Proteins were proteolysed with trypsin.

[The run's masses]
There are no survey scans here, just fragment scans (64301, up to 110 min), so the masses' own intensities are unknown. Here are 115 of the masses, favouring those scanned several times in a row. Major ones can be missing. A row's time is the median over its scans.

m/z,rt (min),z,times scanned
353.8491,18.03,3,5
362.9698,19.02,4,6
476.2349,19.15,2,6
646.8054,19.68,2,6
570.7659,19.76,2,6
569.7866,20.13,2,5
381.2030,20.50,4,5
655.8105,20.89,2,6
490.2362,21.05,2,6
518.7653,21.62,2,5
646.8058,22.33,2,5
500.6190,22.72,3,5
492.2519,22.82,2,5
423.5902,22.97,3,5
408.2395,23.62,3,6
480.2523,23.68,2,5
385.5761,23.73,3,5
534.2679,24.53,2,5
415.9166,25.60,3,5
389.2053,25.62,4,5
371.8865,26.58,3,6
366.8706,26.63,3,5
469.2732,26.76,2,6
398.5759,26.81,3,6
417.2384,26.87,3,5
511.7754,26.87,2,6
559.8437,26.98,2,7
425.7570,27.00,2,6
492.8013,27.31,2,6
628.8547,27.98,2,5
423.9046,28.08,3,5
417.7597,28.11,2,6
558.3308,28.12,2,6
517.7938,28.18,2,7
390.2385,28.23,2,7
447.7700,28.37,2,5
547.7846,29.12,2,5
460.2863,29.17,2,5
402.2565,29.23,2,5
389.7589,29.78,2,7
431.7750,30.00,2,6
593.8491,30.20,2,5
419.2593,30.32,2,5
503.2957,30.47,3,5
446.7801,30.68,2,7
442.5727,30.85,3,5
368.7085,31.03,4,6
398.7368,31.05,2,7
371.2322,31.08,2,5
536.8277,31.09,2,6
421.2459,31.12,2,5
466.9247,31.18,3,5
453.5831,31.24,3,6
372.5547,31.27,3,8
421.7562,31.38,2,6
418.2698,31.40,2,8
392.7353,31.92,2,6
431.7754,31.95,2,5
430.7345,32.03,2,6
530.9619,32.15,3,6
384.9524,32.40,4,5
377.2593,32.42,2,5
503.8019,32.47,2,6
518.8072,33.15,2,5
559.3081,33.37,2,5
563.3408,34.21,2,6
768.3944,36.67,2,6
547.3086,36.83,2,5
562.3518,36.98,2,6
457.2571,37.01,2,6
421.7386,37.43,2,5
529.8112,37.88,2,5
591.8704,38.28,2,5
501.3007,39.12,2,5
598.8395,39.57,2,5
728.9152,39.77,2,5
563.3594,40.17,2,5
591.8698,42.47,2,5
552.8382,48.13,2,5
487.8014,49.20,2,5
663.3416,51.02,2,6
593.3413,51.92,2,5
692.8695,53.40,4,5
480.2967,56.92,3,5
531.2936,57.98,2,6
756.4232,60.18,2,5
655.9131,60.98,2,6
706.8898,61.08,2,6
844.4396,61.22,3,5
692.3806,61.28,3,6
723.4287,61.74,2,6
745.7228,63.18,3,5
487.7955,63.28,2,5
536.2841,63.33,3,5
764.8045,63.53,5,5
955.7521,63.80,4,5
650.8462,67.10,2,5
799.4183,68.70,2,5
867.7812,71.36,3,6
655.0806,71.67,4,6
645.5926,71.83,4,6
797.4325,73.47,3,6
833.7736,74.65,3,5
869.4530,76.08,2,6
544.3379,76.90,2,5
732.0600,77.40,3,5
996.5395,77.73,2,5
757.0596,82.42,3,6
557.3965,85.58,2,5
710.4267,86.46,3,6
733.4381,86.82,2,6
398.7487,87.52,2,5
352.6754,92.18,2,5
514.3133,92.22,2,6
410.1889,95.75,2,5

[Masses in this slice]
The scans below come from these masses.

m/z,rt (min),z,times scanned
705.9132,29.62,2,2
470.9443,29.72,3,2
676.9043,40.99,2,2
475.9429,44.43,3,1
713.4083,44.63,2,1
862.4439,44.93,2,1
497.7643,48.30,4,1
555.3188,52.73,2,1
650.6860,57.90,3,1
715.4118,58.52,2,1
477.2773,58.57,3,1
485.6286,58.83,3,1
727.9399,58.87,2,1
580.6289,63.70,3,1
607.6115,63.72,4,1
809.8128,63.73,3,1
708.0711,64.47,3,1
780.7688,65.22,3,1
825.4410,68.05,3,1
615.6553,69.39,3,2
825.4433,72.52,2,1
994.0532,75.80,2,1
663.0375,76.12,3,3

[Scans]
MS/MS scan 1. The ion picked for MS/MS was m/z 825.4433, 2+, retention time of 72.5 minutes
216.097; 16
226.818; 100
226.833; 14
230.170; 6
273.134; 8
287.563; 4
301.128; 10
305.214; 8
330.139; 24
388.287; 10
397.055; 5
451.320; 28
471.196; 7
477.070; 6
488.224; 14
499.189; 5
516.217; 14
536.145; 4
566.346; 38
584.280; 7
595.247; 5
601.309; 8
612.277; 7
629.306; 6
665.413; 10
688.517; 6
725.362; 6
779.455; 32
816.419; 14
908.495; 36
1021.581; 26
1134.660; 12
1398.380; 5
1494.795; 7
Top hit: TNNWLLENVDK[TMTpro] - 99%
Fragment ions: b2 at 216.10, NW-CO internal at 273.13, NW internal at 301.13, tag ion at 305.21, b3 at 330.14, y1 at 451.32, a4 at 488.22, b4-NH3 at 499.19, b4 at 516.22, y2 at 566.35, a5 at 601.31, b5-NH3 at 612.28, b5 at 629.31, y3 at 665.41, b6-NH3 at 725.36, y4 at 779.46, y5 at 908.50, y6 at 1021.58, y7 at 1134.66

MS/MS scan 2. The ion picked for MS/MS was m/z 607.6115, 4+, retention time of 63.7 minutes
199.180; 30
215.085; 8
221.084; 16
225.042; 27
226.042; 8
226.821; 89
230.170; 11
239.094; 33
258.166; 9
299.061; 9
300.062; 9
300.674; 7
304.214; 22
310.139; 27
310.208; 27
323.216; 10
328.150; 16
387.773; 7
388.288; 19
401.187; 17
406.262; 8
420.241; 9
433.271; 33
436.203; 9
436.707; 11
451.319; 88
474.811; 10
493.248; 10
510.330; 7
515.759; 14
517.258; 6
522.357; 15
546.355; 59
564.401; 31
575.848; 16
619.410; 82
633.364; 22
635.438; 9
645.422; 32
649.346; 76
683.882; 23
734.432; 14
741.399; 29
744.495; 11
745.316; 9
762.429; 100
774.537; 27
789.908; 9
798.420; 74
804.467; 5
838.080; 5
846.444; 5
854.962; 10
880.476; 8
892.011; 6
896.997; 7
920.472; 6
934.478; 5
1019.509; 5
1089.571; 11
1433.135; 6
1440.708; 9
Top hit: [TMTpro]-QIVVDEDAK[TMTpro]ADAIK[TMTpro] - 99%
Fragment ions: b1 at 433.27, y1 at 451.32, b2 at 546.36, y2 at 564.40, y3 at 635.44, b3 at 645.42, b4 at 744.50, y11(2+) at 892.01, b11(2+) at 897.00
Likely also present: [TMTpro]-DTQIPTELPAK[TMTpro] (3+, m/z 607.69): y2 at 522.36, y3 at 619.41, b3 at 649.35, b4 at 762.43, b7 at 1089.57

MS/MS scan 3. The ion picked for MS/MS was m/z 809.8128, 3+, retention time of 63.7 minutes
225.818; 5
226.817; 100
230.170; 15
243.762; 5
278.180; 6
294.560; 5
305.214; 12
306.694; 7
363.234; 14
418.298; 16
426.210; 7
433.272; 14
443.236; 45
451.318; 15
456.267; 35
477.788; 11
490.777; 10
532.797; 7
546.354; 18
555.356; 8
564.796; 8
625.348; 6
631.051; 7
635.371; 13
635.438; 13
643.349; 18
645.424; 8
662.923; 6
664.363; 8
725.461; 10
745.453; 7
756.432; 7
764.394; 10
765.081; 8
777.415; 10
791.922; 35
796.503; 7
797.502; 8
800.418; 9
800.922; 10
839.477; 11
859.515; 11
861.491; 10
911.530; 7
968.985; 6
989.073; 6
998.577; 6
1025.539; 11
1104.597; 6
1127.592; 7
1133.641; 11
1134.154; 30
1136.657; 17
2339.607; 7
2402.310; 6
Same neutral mass as scan 2, at another charge and at about the same time. The peaks in common include that scan's b1, b2, b3, y1 and y3.
Top hit: [TMTpro]-QIVVDEDAK[TMTpro]ADAIK[TMTpro] - 90%
Fragment ions: tag ion at 305.21, b1 at 433.27, y1 at 451.32, b2 at 546.35, y3 at 635.44, b3 at 645.42, y7(2+) at 662.92, b10(2+) at 839.48, b5 at 859.52

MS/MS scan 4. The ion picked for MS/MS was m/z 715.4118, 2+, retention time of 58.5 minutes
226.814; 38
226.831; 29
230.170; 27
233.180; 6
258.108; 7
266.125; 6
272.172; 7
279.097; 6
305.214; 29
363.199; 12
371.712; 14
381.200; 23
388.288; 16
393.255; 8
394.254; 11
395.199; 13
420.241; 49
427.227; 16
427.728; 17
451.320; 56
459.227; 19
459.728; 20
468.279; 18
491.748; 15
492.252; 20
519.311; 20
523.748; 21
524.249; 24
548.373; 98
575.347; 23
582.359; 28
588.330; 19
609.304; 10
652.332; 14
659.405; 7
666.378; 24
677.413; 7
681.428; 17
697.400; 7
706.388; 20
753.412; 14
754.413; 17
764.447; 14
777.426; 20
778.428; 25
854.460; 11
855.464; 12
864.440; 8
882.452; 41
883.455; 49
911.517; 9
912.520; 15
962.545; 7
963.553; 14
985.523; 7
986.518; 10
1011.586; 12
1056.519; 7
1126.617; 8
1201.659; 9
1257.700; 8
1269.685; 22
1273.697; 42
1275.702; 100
Top hit: [TMTpro]-DVFSEPK[TMTpro] - 99%
Fragment ions: tag ion at 305.21, b1 at 420.24, y1 at 451.32, b2 at 519.31, y2 at 548.37, y3-H2O at 659.41, b3 at 666.38, y3 at 677.41, b4 at 753.41, y4 at 764.45, a5 at 854.46, b5-H2O at 864.44, b5 at 882.45, y5 at 911.52

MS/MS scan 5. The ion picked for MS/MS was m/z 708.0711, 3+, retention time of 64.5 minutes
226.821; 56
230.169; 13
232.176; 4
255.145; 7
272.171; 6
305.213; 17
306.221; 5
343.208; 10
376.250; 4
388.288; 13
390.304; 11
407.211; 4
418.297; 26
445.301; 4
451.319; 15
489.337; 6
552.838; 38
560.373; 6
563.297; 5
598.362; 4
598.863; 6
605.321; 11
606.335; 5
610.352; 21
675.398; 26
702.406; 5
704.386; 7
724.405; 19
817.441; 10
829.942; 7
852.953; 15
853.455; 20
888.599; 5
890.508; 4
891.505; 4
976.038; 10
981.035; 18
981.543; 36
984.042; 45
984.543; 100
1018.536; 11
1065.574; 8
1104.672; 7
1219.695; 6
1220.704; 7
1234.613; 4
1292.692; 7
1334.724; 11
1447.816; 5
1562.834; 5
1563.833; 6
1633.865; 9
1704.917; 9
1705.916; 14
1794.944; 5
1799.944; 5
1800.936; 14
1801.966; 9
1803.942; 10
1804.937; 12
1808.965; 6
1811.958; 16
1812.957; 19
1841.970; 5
Top hit: [TMTpro]-IAADIDDSELK[TMTpro]APR - 99%
Fragment ions: y2-NH3 at 255.15, y2 at 272.17, tag ion at 305.21, y3 at 343.21, a1 at 390.30, b1 at 418.30, b2 at 489.34, y7(2+) at 552.84, b3 at 560.37, y8(2+) at 610.35, b4 at 675.40, precursor-NH3(3+) at 702.41, y10(2+) at 724.41, y12(2+) at 817.44, y13(2+) at 852.95, y13(2+) isotope at 853.46, y5 at 888.60, b11(2+) at 890.51, b7 at 1018.54, y7 at 1104.67, y8 at 1219.70, y8 isotope at 1220.70, b9 at 1234.61, y9 at 1334.72, y10 at 1447.82, y11 at 1562.83, y11 isotope at 1563.83, y12 at 1633.87, y13 at 1704.92, y13 isotope at 1705.92

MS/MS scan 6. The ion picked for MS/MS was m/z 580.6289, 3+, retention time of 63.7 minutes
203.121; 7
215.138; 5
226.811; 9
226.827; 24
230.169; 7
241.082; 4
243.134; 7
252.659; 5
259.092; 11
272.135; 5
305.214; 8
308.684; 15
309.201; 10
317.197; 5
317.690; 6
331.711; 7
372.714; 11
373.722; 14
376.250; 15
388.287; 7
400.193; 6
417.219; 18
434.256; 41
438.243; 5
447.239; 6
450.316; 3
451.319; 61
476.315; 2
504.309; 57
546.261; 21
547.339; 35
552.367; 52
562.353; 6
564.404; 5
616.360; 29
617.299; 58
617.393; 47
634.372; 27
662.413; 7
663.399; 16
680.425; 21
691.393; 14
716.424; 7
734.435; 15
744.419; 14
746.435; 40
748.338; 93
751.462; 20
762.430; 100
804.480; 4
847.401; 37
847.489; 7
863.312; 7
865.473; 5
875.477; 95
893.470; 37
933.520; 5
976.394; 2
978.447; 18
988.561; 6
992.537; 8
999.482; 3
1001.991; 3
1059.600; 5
Top hit: [TMTpro]-ELSQMVMAEQNR - 99%
Fragment ions: y2-NH3 at 272.14, tag ion at 305.21, y3-NH3 at 400.19, y3 at 417.22, b1 at 434.26, y4 at 546.26, b2 at 547.34, b3-H2O at 616.36, y5 at 617.30, b3 at 634.37, a4 at 734.44, b4-H2O at 744.42, y6 at 748.34, b4 at 762.43, y7 at 847.40, a5 at 865.47, b5 at 893.47, y8 at 978.45, b6 at 992.54

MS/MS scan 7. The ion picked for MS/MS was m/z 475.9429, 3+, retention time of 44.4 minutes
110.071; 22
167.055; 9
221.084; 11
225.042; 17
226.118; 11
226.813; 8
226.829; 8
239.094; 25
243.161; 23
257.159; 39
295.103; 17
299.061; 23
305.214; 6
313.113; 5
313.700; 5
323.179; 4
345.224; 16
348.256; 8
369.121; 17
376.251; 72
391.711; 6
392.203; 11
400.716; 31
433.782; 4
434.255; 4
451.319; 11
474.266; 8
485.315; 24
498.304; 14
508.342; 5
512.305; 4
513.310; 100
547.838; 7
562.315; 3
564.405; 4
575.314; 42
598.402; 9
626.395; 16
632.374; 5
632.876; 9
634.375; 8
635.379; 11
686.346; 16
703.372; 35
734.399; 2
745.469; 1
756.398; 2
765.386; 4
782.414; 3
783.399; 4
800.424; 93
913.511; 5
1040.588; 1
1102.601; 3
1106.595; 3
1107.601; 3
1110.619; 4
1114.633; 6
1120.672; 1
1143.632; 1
Top hit: [TMTpro]-AHLPQTEGLR - 99%
Fragment ions: immonium H at 110.07, PQ internal at 226.12, b2(2+) at 257.16, tag ion at 305.21, b3(2+) at 313.70, y3 at 345.22, a1 at 348.26, b1 at 376.25, y7-H2O(2+) at 391.71, y7-NH3(2+) at 392.20, y7(2+) at 400.72, y4 at 474.27, a2 at 485.32, b2 at 513.31, y5 at 575.31, a3 at 598.40, b3 at 626.40, y6-NH3 at 686.35, y6 at 703.37, y7-H2O at 782.41, y7-NH3 at 783.40, y7 at 800.42, y8 at 913.51

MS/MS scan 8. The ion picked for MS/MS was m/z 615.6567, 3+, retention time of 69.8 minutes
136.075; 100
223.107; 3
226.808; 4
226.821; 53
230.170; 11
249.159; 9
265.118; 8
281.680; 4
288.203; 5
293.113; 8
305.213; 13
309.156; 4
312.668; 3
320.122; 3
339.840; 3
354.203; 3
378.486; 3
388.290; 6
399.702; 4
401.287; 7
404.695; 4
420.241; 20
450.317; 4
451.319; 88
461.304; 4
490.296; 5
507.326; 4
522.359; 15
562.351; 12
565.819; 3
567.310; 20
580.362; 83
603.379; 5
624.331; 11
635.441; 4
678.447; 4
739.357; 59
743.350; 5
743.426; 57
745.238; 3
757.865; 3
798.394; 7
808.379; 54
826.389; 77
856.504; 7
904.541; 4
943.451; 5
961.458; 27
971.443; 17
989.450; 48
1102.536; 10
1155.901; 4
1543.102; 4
Top hit: [TMTpro]-DFGDSYLYEK[TMTpro] - 99%
Fragment ions: immonium Y at 136.08, YE-CO internal at 265.12, y2-H2O(2+) at 281.68, YE internal at 293.11, tag ion at 305.21, FGD internal at 320.12, b1 at 420.24, y1 at 451.32, y2-H2O at 562.35, b2 at 567.31, y2 at 580.36, b3 at 624.33, b4 at 739.36, y3 at 743.43, a5 at 798.39, b5-H2O at 808.38, b5 at 826.39, y4 at 856.50, a6 at 961.46, b6-H2O at 971.44, b6 at 989.45, b7 at 1102.54

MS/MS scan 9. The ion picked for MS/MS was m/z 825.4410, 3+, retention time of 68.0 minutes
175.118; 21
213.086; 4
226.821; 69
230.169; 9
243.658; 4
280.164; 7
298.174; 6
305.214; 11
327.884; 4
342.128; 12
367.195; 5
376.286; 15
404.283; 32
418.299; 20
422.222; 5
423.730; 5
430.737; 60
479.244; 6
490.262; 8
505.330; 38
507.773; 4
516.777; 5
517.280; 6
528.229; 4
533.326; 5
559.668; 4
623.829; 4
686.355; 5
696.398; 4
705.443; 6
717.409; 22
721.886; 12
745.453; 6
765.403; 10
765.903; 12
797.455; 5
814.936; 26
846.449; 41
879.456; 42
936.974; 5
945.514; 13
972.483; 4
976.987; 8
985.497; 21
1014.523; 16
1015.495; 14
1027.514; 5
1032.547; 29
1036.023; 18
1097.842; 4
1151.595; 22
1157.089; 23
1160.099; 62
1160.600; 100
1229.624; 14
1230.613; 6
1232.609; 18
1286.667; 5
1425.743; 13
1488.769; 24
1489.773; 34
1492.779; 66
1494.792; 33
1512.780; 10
Top hit: [TMTpro]-VTPDEVSPVTLGDNLTSNRR - 99%
Fragment ions: y1 at 175.12, PD internal at 213.09, PVT-H2O internal at 280.16, PVT internal at 298.17, tag ion at 305.21, PDE internal at 342.13, a1 at 376.29, b1 at 404.28, y7-NH3(2+) at 422.22, y7(2+) at 430.74, y8-H2O(2+) at 479.24, b2 at 505.33, PDEVS internal at 528.23, y11(2+) at 623.83, b4 at 717.41, y13(2+) at 721.89, y14(2+) at 765.40, y14(2+) isotope at 765.90, y15(2+) at 814.94, b5 at 846.45, y16(2+) at 879.46, y17(2+) at 936.97, b6 at 945.51, y18-NH3(2+) at 976.99, y18(2+) at 985.50, y9-NH3 at 1015.50, y19-NH3(2+) at 1027.51, b7 at 1032.55, y19(2+) at 1036.02, y11-NH3 at 1229.62, y13-NH3 at 1425.74, y14-NH3 at 1512.78

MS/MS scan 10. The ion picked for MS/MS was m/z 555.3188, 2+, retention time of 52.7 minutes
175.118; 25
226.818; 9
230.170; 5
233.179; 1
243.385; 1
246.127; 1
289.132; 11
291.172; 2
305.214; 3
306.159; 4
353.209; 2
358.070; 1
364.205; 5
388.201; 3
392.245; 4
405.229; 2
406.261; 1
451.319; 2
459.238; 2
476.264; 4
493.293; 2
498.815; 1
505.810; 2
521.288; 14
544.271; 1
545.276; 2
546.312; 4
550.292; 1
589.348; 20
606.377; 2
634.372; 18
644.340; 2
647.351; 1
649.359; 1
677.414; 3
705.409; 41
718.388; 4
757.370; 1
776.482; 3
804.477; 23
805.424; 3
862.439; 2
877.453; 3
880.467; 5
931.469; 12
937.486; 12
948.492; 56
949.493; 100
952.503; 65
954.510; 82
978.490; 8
Top hit: [TMTpro]-SELAVMR - 99%
Fragment ions: y1 at 175.12, y2-NH3 at 289.13, tag ion at 305.21, y2 at 306.16, y3-NH3 at 388.20, b1 at 392.25, y3 at 405.23, y4-NH3 at 459.24, y4 at 476.26, a2 at 493.29, b2 at 521.29, precursor-H2O(2+) at 546.31, y5 at 589.35, a3 at 606.38, b3 at 634.37, a4 at 677.41, b4 at 705.41, y6 at 718.39, a5 at 776.48, b5 at 804.48

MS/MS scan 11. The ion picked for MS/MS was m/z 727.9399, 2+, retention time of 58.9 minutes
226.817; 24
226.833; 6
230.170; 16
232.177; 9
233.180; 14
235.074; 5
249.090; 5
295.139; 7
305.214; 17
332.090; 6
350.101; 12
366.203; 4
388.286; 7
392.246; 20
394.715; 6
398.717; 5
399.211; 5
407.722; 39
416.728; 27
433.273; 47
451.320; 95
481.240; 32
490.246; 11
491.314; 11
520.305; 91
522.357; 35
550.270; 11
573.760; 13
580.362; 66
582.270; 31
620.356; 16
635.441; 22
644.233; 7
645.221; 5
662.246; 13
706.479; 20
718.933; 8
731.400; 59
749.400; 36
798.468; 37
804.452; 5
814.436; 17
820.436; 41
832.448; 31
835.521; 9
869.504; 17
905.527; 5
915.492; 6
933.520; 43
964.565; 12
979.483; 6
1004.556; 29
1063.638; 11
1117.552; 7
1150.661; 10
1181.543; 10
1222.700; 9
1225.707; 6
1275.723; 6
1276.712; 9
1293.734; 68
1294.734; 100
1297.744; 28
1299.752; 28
Top hit: [TMTpro]-SVEEALAK[TMTpro] - 99%
Fragment ions: tag ion at 305.21, b1 at 392.25, y1 at 451.32, b2 at 491.31, y2 at 522.36, b3 at 620.36, y3 at 635.44, y4 at 706.48, precursor-H2O(2+) at 718.93, b4 at 749.40, b5 at 820.44, y5 at 835.52, a6 at 905.53, b6 at 933.52, y6 at 964.57, b7 at 1004.56, y7 at 1063.64
Likely also present: [TMTpro]-QSPNTM[Oxidation]SDMAAFEK[TMTpro] (3+, m/z 727.70): b2 at 520.31, y2 at 580.36, b4 at 731.40, y4 at 798.47, b5 at 832.45, y5 at 869.50, b6 at 979.48, b8 at 1181.54

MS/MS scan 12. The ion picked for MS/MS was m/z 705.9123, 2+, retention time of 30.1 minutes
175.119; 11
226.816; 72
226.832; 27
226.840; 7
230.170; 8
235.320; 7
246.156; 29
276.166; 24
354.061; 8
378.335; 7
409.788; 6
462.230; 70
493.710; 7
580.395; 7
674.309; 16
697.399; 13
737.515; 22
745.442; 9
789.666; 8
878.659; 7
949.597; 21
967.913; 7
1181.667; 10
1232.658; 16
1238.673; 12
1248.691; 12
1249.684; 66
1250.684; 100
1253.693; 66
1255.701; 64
Top hit: [TMTpro]-K[TMTpro]PDSEAR - 95%
Fragment ions: y1 at 175.12, y2 at 246.16, y4 at 462.23, y6 at 674.31, precursor-NH3(2+) at 697.40, b1 at 737.52, b3 at 949.60

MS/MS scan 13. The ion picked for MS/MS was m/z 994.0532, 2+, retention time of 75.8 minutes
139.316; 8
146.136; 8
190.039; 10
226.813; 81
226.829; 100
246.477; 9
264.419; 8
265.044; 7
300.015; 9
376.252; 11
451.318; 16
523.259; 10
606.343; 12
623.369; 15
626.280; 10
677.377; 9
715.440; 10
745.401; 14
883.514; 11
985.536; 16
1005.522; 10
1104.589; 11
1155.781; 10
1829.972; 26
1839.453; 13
Top hit: [TMTpro]-AETAVDNVFLGDK[TMTpro] - 99%
Fragment ions: b1 at 376.25, y1 at 451.32, b3 at 606.34, y3 at 623.37, b4 at 677.38, y5 at 883.51, precursor-NH3(2+) at 985.54, b7 at 1005.52, b8 at 1104.59

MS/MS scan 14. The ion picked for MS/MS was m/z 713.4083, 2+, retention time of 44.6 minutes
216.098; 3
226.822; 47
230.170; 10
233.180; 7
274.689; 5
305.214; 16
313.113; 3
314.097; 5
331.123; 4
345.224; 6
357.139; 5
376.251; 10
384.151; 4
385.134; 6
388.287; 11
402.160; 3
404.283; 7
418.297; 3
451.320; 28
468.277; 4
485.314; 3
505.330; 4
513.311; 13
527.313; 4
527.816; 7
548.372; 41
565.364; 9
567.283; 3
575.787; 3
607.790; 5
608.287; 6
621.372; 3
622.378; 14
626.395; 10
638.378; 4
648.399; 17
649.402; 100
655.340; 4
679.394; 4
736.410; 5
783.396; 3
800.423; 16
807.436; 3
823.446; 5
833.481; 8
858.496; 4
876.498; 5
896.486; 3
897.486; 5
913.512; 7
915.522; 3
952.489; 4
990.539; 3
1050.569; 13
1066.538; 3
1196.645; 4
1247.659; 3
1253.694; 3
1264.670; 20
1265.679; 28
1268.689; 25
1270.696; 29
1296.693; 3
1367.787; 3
Same neutral mass as scan 7, at another charge and at about the same time. The peaks in common include scan 7's b1, b2, b3, y3, y7 and y8.
Top hit: [TMTpro]-AHLPQTEGLR - 90%
Fragment ions: tag ion at 305.21, y3 at 345.22, b1 at 376.25, a2 at 485.31, b2 at 513.31, b3 at 626.40, y7-NH3 at 783.40, y7 at 800.42, y8-NH3 at 896.49, y8 at 913.51, y9 at 1050.57
Likely also present: [TMTpro]-VTSSGSENM[Oxidation]TSSVPK[TMTpro] (3+, m/z 712.38): y1 at 451.32, b2 at 505.33, y2 at 548.37, b4 at 679.39, b6 at 823.45, b7 at 952.49, b8 at 1066.54

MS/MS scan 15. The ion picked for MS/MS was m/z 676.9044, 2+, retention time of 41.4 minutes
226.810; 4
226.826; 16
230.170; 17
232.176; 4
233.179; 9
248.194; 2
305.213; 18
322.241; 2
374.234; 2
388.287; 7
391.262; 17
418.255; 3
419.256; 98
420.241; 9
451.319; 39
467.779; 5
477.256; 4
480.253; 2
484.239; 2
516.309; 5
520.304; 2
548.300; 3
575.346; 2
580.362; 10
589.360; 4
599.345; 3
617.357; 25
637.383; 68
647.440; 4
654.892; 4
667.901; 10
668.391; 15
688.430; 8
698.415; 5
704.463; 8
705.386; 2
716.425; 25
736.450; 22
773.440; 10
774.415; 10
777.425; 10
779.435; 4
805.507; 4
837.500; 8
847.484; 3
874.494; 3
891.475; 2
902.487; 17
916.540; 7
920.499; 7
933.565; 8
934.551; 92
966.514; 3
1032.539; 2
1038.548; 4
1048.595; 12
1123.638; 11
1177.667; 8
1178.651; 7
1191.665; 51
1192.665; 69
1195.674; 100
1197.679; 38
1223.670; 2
Top hit: [TMTpro]-NPTVGEK[TMTpro] - 99%
Fragment ions: tag ion at 305.21, a1 at 391.26, b1 at 419.26, y1 at 451.32, y6(2+) at 467.78, PTVGE internal at 484.24, b2 at 516.31, y2 at 580.36, a3 at 589.36, b3-H2O at 599.35, b3 at 617.36, y3 at 637.38, precursor-H2O(2+) at 667.90, precursor-NH3(2+) at 668.39, a4 at 688.43, b4-H2O at 698.42, b4 at 716.43, y4 at 736.45, b5 at 773.44, y5 at 837.50, a6 at 874.49, b6 at 902.49, y6-H2O at 916.54, y6 at 934.55

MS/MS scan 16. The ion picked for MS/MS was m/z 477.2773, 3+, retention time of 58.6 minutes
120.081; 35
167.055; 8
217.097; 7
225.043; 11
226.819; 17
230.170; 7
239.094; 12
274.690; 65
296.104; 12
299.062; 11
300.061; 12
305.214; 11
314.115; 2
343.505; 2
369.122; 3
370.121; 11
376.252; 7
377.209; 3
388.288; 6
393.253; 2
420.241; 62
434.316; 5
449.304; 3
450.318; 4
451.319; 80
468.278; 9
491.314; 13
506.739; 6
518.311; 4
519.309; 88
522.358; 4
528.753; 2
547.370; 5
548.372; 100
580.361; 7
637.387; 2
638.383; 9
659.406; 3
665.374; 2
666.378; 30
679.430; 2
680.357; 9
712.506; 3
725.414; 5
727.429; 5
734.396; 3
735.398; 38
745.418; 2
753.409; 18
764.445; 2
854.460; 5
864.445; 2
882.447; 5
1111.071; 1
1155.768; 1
The same neutral mass as scan 4, at another charge and at about the same time. Shared peaks include scan 4's b1, b2, b3, b4, b5, y1, y2 and y4.
Top hit: [TMTpro]-DVFSEPK[TMTpro] - 99%
Fragment ions: immonium F at 120.08, y2(2+) at 274.69, tag ion at 305.21, b1 at 420.24, y1 at 451.32, a2 at 491.31, b2 at 519.31, y2 at 548.37, a3 at 638.38, y3-H2O at 659.41, b3 at 666.38, a4 at 725.41, b4-H2O at 735.40, b4 at 753.41, y4 at 764.45, a5 at 854.46, b5-H2O at 864.45, b5 at 882.45

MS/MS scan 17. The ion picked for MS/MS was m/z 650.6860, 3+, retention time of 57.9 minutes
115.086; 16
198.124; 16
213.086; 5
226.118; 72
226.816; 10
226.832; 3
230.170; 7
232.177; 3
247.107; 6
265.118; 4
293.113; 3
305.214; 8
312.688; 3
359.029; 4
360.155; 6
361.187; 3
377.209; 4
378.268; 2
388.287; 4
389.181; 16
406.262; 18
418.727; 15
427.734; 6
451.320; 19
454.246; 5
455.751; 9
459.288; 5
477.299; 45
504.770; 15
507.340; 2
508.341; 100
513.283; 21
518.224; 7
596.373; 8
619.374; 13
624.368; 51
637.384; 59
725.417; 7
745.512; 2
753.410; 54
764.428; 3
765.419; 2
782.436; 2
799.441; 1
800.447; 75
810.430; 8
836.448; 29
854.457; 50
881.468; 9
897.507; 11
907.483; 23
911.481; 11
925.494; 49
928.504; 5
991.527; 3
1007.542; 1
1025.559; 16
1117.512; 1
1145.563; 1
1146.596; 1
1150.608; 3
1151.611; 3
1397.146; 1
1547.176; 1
Top hit: [TMTpro]-TAFETAPQYEGK[TMTpro] - 99%
Fragment ions: PQ-CO internal at 198.12, PQ internal at 226.12, YE-CO internal at 265.12, YE internal at 293.11, tag ion at 305.21, a1 at 378.27, PQY internal at 389.18, b1 at 406.26, y1 at 451.32, y5-H2O(2+) at 455.75, b2-H2O at 459.29, b2 at 477.30, y6-NH3(2+) at 504.77, y2 at 508.34, y6(2+) at 513.28, PQYE internal at 518.22, a3 at 596.37, y3-H2O at 619.37, b3 at 624.37, y3 at 637.38, a4 at 725.42, b4 at 753.41, y4-H2O at 782.44, y4 at 800.45, b5-H2O at 836.45, b5 at 854.46, b6-H2O at 907.48, y5-NH3 at 911.48, b6 at 925.49, y5 at 928.50, y6-H2O at 1007.54, y6 at 1025.56, b8 at 1150.61, b8 isotope at 1151.61

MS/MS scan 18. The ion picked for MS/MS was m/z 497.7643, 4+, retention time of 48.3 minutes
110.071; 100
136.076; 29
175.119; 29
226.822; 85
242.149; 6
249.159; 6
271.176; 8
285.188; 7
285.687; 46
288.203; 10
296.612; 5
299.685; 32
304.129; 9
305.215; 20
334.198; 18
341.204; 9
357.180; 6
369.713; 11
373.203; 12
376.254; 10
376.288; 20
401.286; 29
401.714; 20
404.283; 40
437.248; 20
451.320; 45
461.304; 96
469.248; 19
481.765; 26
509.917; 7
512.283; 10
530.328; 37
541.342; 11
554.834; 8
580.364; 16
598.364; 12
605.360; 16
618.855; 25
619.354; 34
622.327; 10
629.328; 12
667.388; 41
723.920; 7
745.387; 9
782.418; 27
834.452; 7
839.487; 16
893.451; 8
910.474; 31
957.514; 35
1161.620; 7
Top hit: [TMTpro]-VGHM[Oxidation]GYIQDHELIR - 99%
Fragment ions: immonium H at 110.07, immonium Y at 136.08, y1 at 175.12, IQ internal at 242.15, y2-NH3 at 271.18, y2 at 288.20, b3(2+) at 299.69, tag ion at 305.22, y5(2+) at 334.20, b4(2+) at 373.20, a1 at 376.29, y3 at 401.29, b5(2+) at 401.71, b1 at 404.28, b2 at 461.30, precursor-CH4SO(4+) at 481.77, y12(3+) at 509.92, y8(2+) at 512.28, y4 at 530.33, b3 at 598.36, y10(2+) at 622.33, y5 at 667.39, y6 at 782.42, y7-NH3 at 893.45, y7 at 910.47

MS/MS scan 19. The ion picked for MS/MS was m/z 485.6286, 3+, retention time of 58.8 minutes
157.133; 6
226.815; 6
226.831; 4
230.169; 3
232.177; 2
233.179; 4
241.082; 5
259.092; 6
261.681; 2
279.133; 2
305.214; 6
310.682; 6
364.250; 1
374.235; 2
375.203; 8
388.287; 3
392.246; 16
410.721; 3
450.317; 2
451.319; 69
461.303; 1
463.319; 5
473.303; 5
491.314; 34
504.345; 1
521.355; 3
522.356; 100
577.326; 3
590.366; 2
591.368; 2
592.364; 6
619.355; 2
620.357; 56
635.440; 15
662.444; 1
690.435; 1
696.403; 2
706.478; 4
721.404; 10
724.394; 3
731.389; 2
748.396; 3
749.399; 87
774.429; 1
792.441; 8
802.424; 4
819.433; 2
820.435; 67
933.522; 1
The same neutral mass as scan 11, at another charge and at about the same time. The peaks in common include that scan's b3, b4, b5, b6, y1, y2, y3 and y4.
Top hit: [TMTpro]-SVEEALAK[TMTpro] - 99%
Fragment ions: EE-H2O internal at 241.08, EE internal at 259.09, y2(2+) at 261.68, tag ion at 305.21, a1 at 364.25, b1 at 392.25, y1 at 451.32, a2 at 463.32, b2-H2O at 473.30, b2 at 491.31, y2-H2O at 504.35, y2 at 522.36, a3 at 592.36, b3 at 620.36, y3 at 635.44, y4 at 706.48, a4 at 721.40, b4-H2O at 731.39, b4 at 749.40, a5 at 792.44, b5-H2O at 802.42, b5 at 820.44, b6 at 933.52

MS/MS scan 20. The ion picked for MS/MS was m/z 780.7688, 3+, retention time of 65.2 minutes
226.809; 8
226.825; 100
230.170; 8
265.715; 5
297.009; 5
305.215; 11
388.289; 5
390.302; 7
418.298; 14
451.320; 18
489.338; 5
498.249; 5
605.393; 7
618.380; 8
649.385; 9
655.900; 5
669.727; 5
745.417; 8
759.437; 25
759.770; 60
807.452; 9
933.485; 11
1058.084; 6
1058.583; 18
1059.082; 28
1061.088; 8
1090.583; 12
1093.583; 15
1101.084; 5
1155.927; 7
Top hit: [TMTpro]-LAEAEDTFK[TMTpro]EM[Oxidation]K[TMTpro] - 99%
Fragment ions: tag ion at 305.22, a1 at 390.30, b1 at 418.30, y1 at 451.32, b2 at 489.34, b3 at 618.38, precursor-CH4SO(3+) at 759.44, precursor-CH4SO(3+) isotope at 759.77, b9(2+) at 807.45, b6 at 933.49

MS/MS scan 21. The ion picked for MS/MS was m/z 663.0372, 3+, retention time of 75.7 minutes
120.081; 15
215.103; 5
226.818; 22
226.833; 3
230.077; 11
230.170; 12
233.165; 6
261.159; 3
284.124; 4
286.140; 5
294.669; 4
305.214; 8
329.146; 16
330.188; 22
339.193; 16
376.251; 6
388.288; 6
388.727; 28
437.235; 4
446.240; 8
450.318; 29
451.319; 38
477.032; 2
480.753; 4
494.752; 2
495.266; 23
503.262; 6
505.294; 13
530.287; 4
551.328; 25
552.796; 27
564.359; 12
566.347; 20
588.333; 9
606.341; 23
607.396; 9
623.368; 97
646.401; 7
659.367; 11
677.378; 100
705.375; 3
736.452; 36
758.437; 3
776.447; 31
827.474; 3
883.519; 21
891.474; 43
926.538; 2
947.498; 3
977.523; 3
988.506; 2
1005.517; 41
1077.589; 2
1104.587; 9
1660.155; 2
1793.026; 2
Same neutral mass as scan 13, in a different charge state and at about the same time. The peaks in common include that scan's b1, b3, b4, b7, b8, y1, y3 and y5.
Top hit: [TMTpro]-AETAVDNVFLGDK[TMTpro] - 99%
Fragment ions: immonium F at 120.08, VD internal at 215.10, DN internal at 230.08, FL-CO internal at 233.17, FL internal at 261.16, AVD internal at 286.14, tag ion at 305.21, VDN internal at 329.15, b1 at 376.25, y1 at 451.32, b2 at 505.29, y2 at 566.35, b3-H2O at 588.33, b3 at 606.34, y3 at 623.37, b4-H2O at 659.37, b4 at 677.38, y4 at 736.45, b5-H2O at 758.44, b5 at 776.45, y5 at 883.52, b6 at 891.47, a7 at 977.52, b7 at 1005.52, b8 at 1104.59

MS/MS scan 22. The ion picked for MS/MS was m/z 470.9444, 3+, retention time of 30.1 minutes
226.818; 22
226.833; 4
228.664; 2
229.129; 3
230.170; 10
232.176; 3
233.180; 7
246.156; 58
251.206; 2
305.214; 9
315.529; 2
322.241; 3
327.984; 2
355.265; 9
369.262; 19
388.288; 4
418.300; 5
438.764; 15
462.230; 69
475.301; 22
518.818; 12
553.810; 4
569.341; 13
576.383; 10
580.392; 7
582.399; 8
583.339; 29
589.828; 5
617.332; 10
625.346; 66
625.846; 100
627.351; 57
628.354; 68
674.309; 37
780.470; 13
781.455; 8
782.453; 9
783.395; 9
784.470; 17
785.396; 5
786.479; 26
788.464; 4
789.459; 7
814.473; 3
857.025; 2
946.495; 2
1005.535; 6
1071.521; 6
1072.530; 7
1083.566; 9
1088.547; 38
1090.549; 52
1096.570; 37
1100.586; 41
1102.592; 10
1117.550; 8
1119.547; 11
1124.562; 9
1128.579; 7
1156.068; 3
The same neutral mass as scan 12, in a different charge state and at about the same time. Shared peaks include that scan's y2, y4 and y6.
Top hit: [TMTpro]-K[TMTpro]PDSEAR - 80%
Fragment ions: y2-NH3 at 229.13, y2 at 246.16, tag ion at 305.21, b1(2+) at 369.26, y4 at 462.23, b3(2+) at 475.30, b4(2+) at 518.82, b5(2+) at 583.34, y6 at 674.31

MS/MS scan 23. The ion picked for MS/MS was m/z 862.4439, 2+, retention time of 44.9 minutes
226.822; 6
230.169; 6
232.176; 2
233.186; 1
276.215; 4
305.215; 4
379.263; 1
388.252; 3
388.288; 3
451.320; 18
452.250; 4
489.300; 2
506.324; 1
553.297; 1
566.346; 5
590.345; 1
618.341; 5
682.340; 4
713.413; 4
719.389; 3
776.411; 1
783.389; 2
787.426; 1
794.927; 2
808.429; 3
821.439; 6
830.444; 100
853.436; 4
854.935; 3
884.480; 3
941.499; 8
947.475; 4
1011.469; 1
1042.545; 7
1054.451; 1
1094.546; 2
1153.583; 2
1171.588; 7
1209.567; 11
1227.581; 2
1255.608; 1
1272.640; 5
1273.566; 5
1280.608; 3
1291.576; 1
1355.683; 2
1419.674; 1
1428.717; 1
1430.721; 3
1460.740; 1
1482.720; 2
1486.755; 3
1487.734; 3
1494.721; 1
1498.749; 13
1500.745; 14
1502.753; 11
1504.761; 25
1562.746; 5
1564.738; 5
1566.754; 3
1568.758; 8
Top hit: [TMTpro]-M[Oxidation]TETGGNFDK[TMTpro] - 99%
Fragment ions: tag ion at 305.22, y1 at 451.32, b1 at 452.25, b2-CH4SO at 489.30, b2 at 553.30, y2 at 566.35, b3-CH4SO at 618.34, b3 at 682.34, y3 at 713.41, b4-CH4SO at 719.39, b5-CH4SO at 776.41, b4 at 783.39, precursor-CH4SO(2+) at 830.44, precursor-H2O(2+) at 853.44, y5 at 884.48, y6 at 941.50, b7-CH4SO at 947.48, b7 at 1011.47, y7 at 1042.55, b8-CH4SO at 1094.55, y8-H2O at 1153.58, y8 at 1171.59, b9-CH4SO at 1209.57, y9-NH3 at 1255.61, y9 at 1272.64, b9 at 1273.57

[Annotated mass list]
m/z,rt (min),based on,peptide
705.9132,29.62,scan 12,[TMTpro]-K[TMTpro]PDSEAR
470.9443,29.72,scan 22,[TMTpro]-K[TMTpro]PDSEAR (uncertain)
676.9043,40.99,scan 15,[TMTpro]-NPTVGEK[TMTpro]
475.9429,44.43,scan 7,[TMTpro]-AHLPQTEGLR
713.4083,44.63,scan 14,[TMTpro]-AHLPQTEGLR
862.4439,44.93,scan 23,[TMTpro]-M[Oxidation]TETGGNFDK[TMTpro]
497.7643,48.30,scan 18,[TMTpro]-VGHM[Oxidation]GYIQDHELIR
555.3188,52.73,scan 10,[TMTpro]-SELAVMR
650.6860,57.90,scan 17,[TMTpro]-TAFETAPQYEGK[TMTpro]
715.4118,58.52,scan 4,[TMTpro]-DVFSEPK[TMTpro]
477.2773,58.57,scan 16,[TMTpro]-DVFSEPK[TMTpro]
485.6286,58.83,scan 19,[TMTpro]-SVEEALAK[TMTpro]
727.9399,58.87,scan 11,[TMTpro]-SVEEALAK[TMTpro]
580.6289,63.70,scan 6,[TMTpro]-ELSQMVMAEQNR
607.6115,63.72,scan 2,[TMTpro]-QIVVDEDAK[TMTpro]ADAIK[TMTpro]
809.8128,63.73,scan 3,[TMTpro]-QIVVDEDAK[TMTpro]ADAIK[TMTpro]
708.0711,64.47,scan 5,[TMTpro]-IAADIDDSELK[TMTpro]APR
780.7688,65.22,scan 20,[TMTpro]-LAEAEDTFK[TMTpro]EM[Oxidation]K[TMTpro]
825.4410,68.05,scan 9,[TMTpro]-VTPDEVSPVTLGDNLTSNRR
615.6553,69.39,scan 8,[TMTpro]-DFGDSYLYEK[TMTpro]
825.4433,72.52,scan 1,TNNWLLENVDK[TMTpro]
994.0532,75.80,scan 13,[TMTpro]-AETAVDNVFLGDK[TMTpro]
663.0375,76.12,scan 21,[TMTpro]-AETAVDNVFLGDK[TMTpro]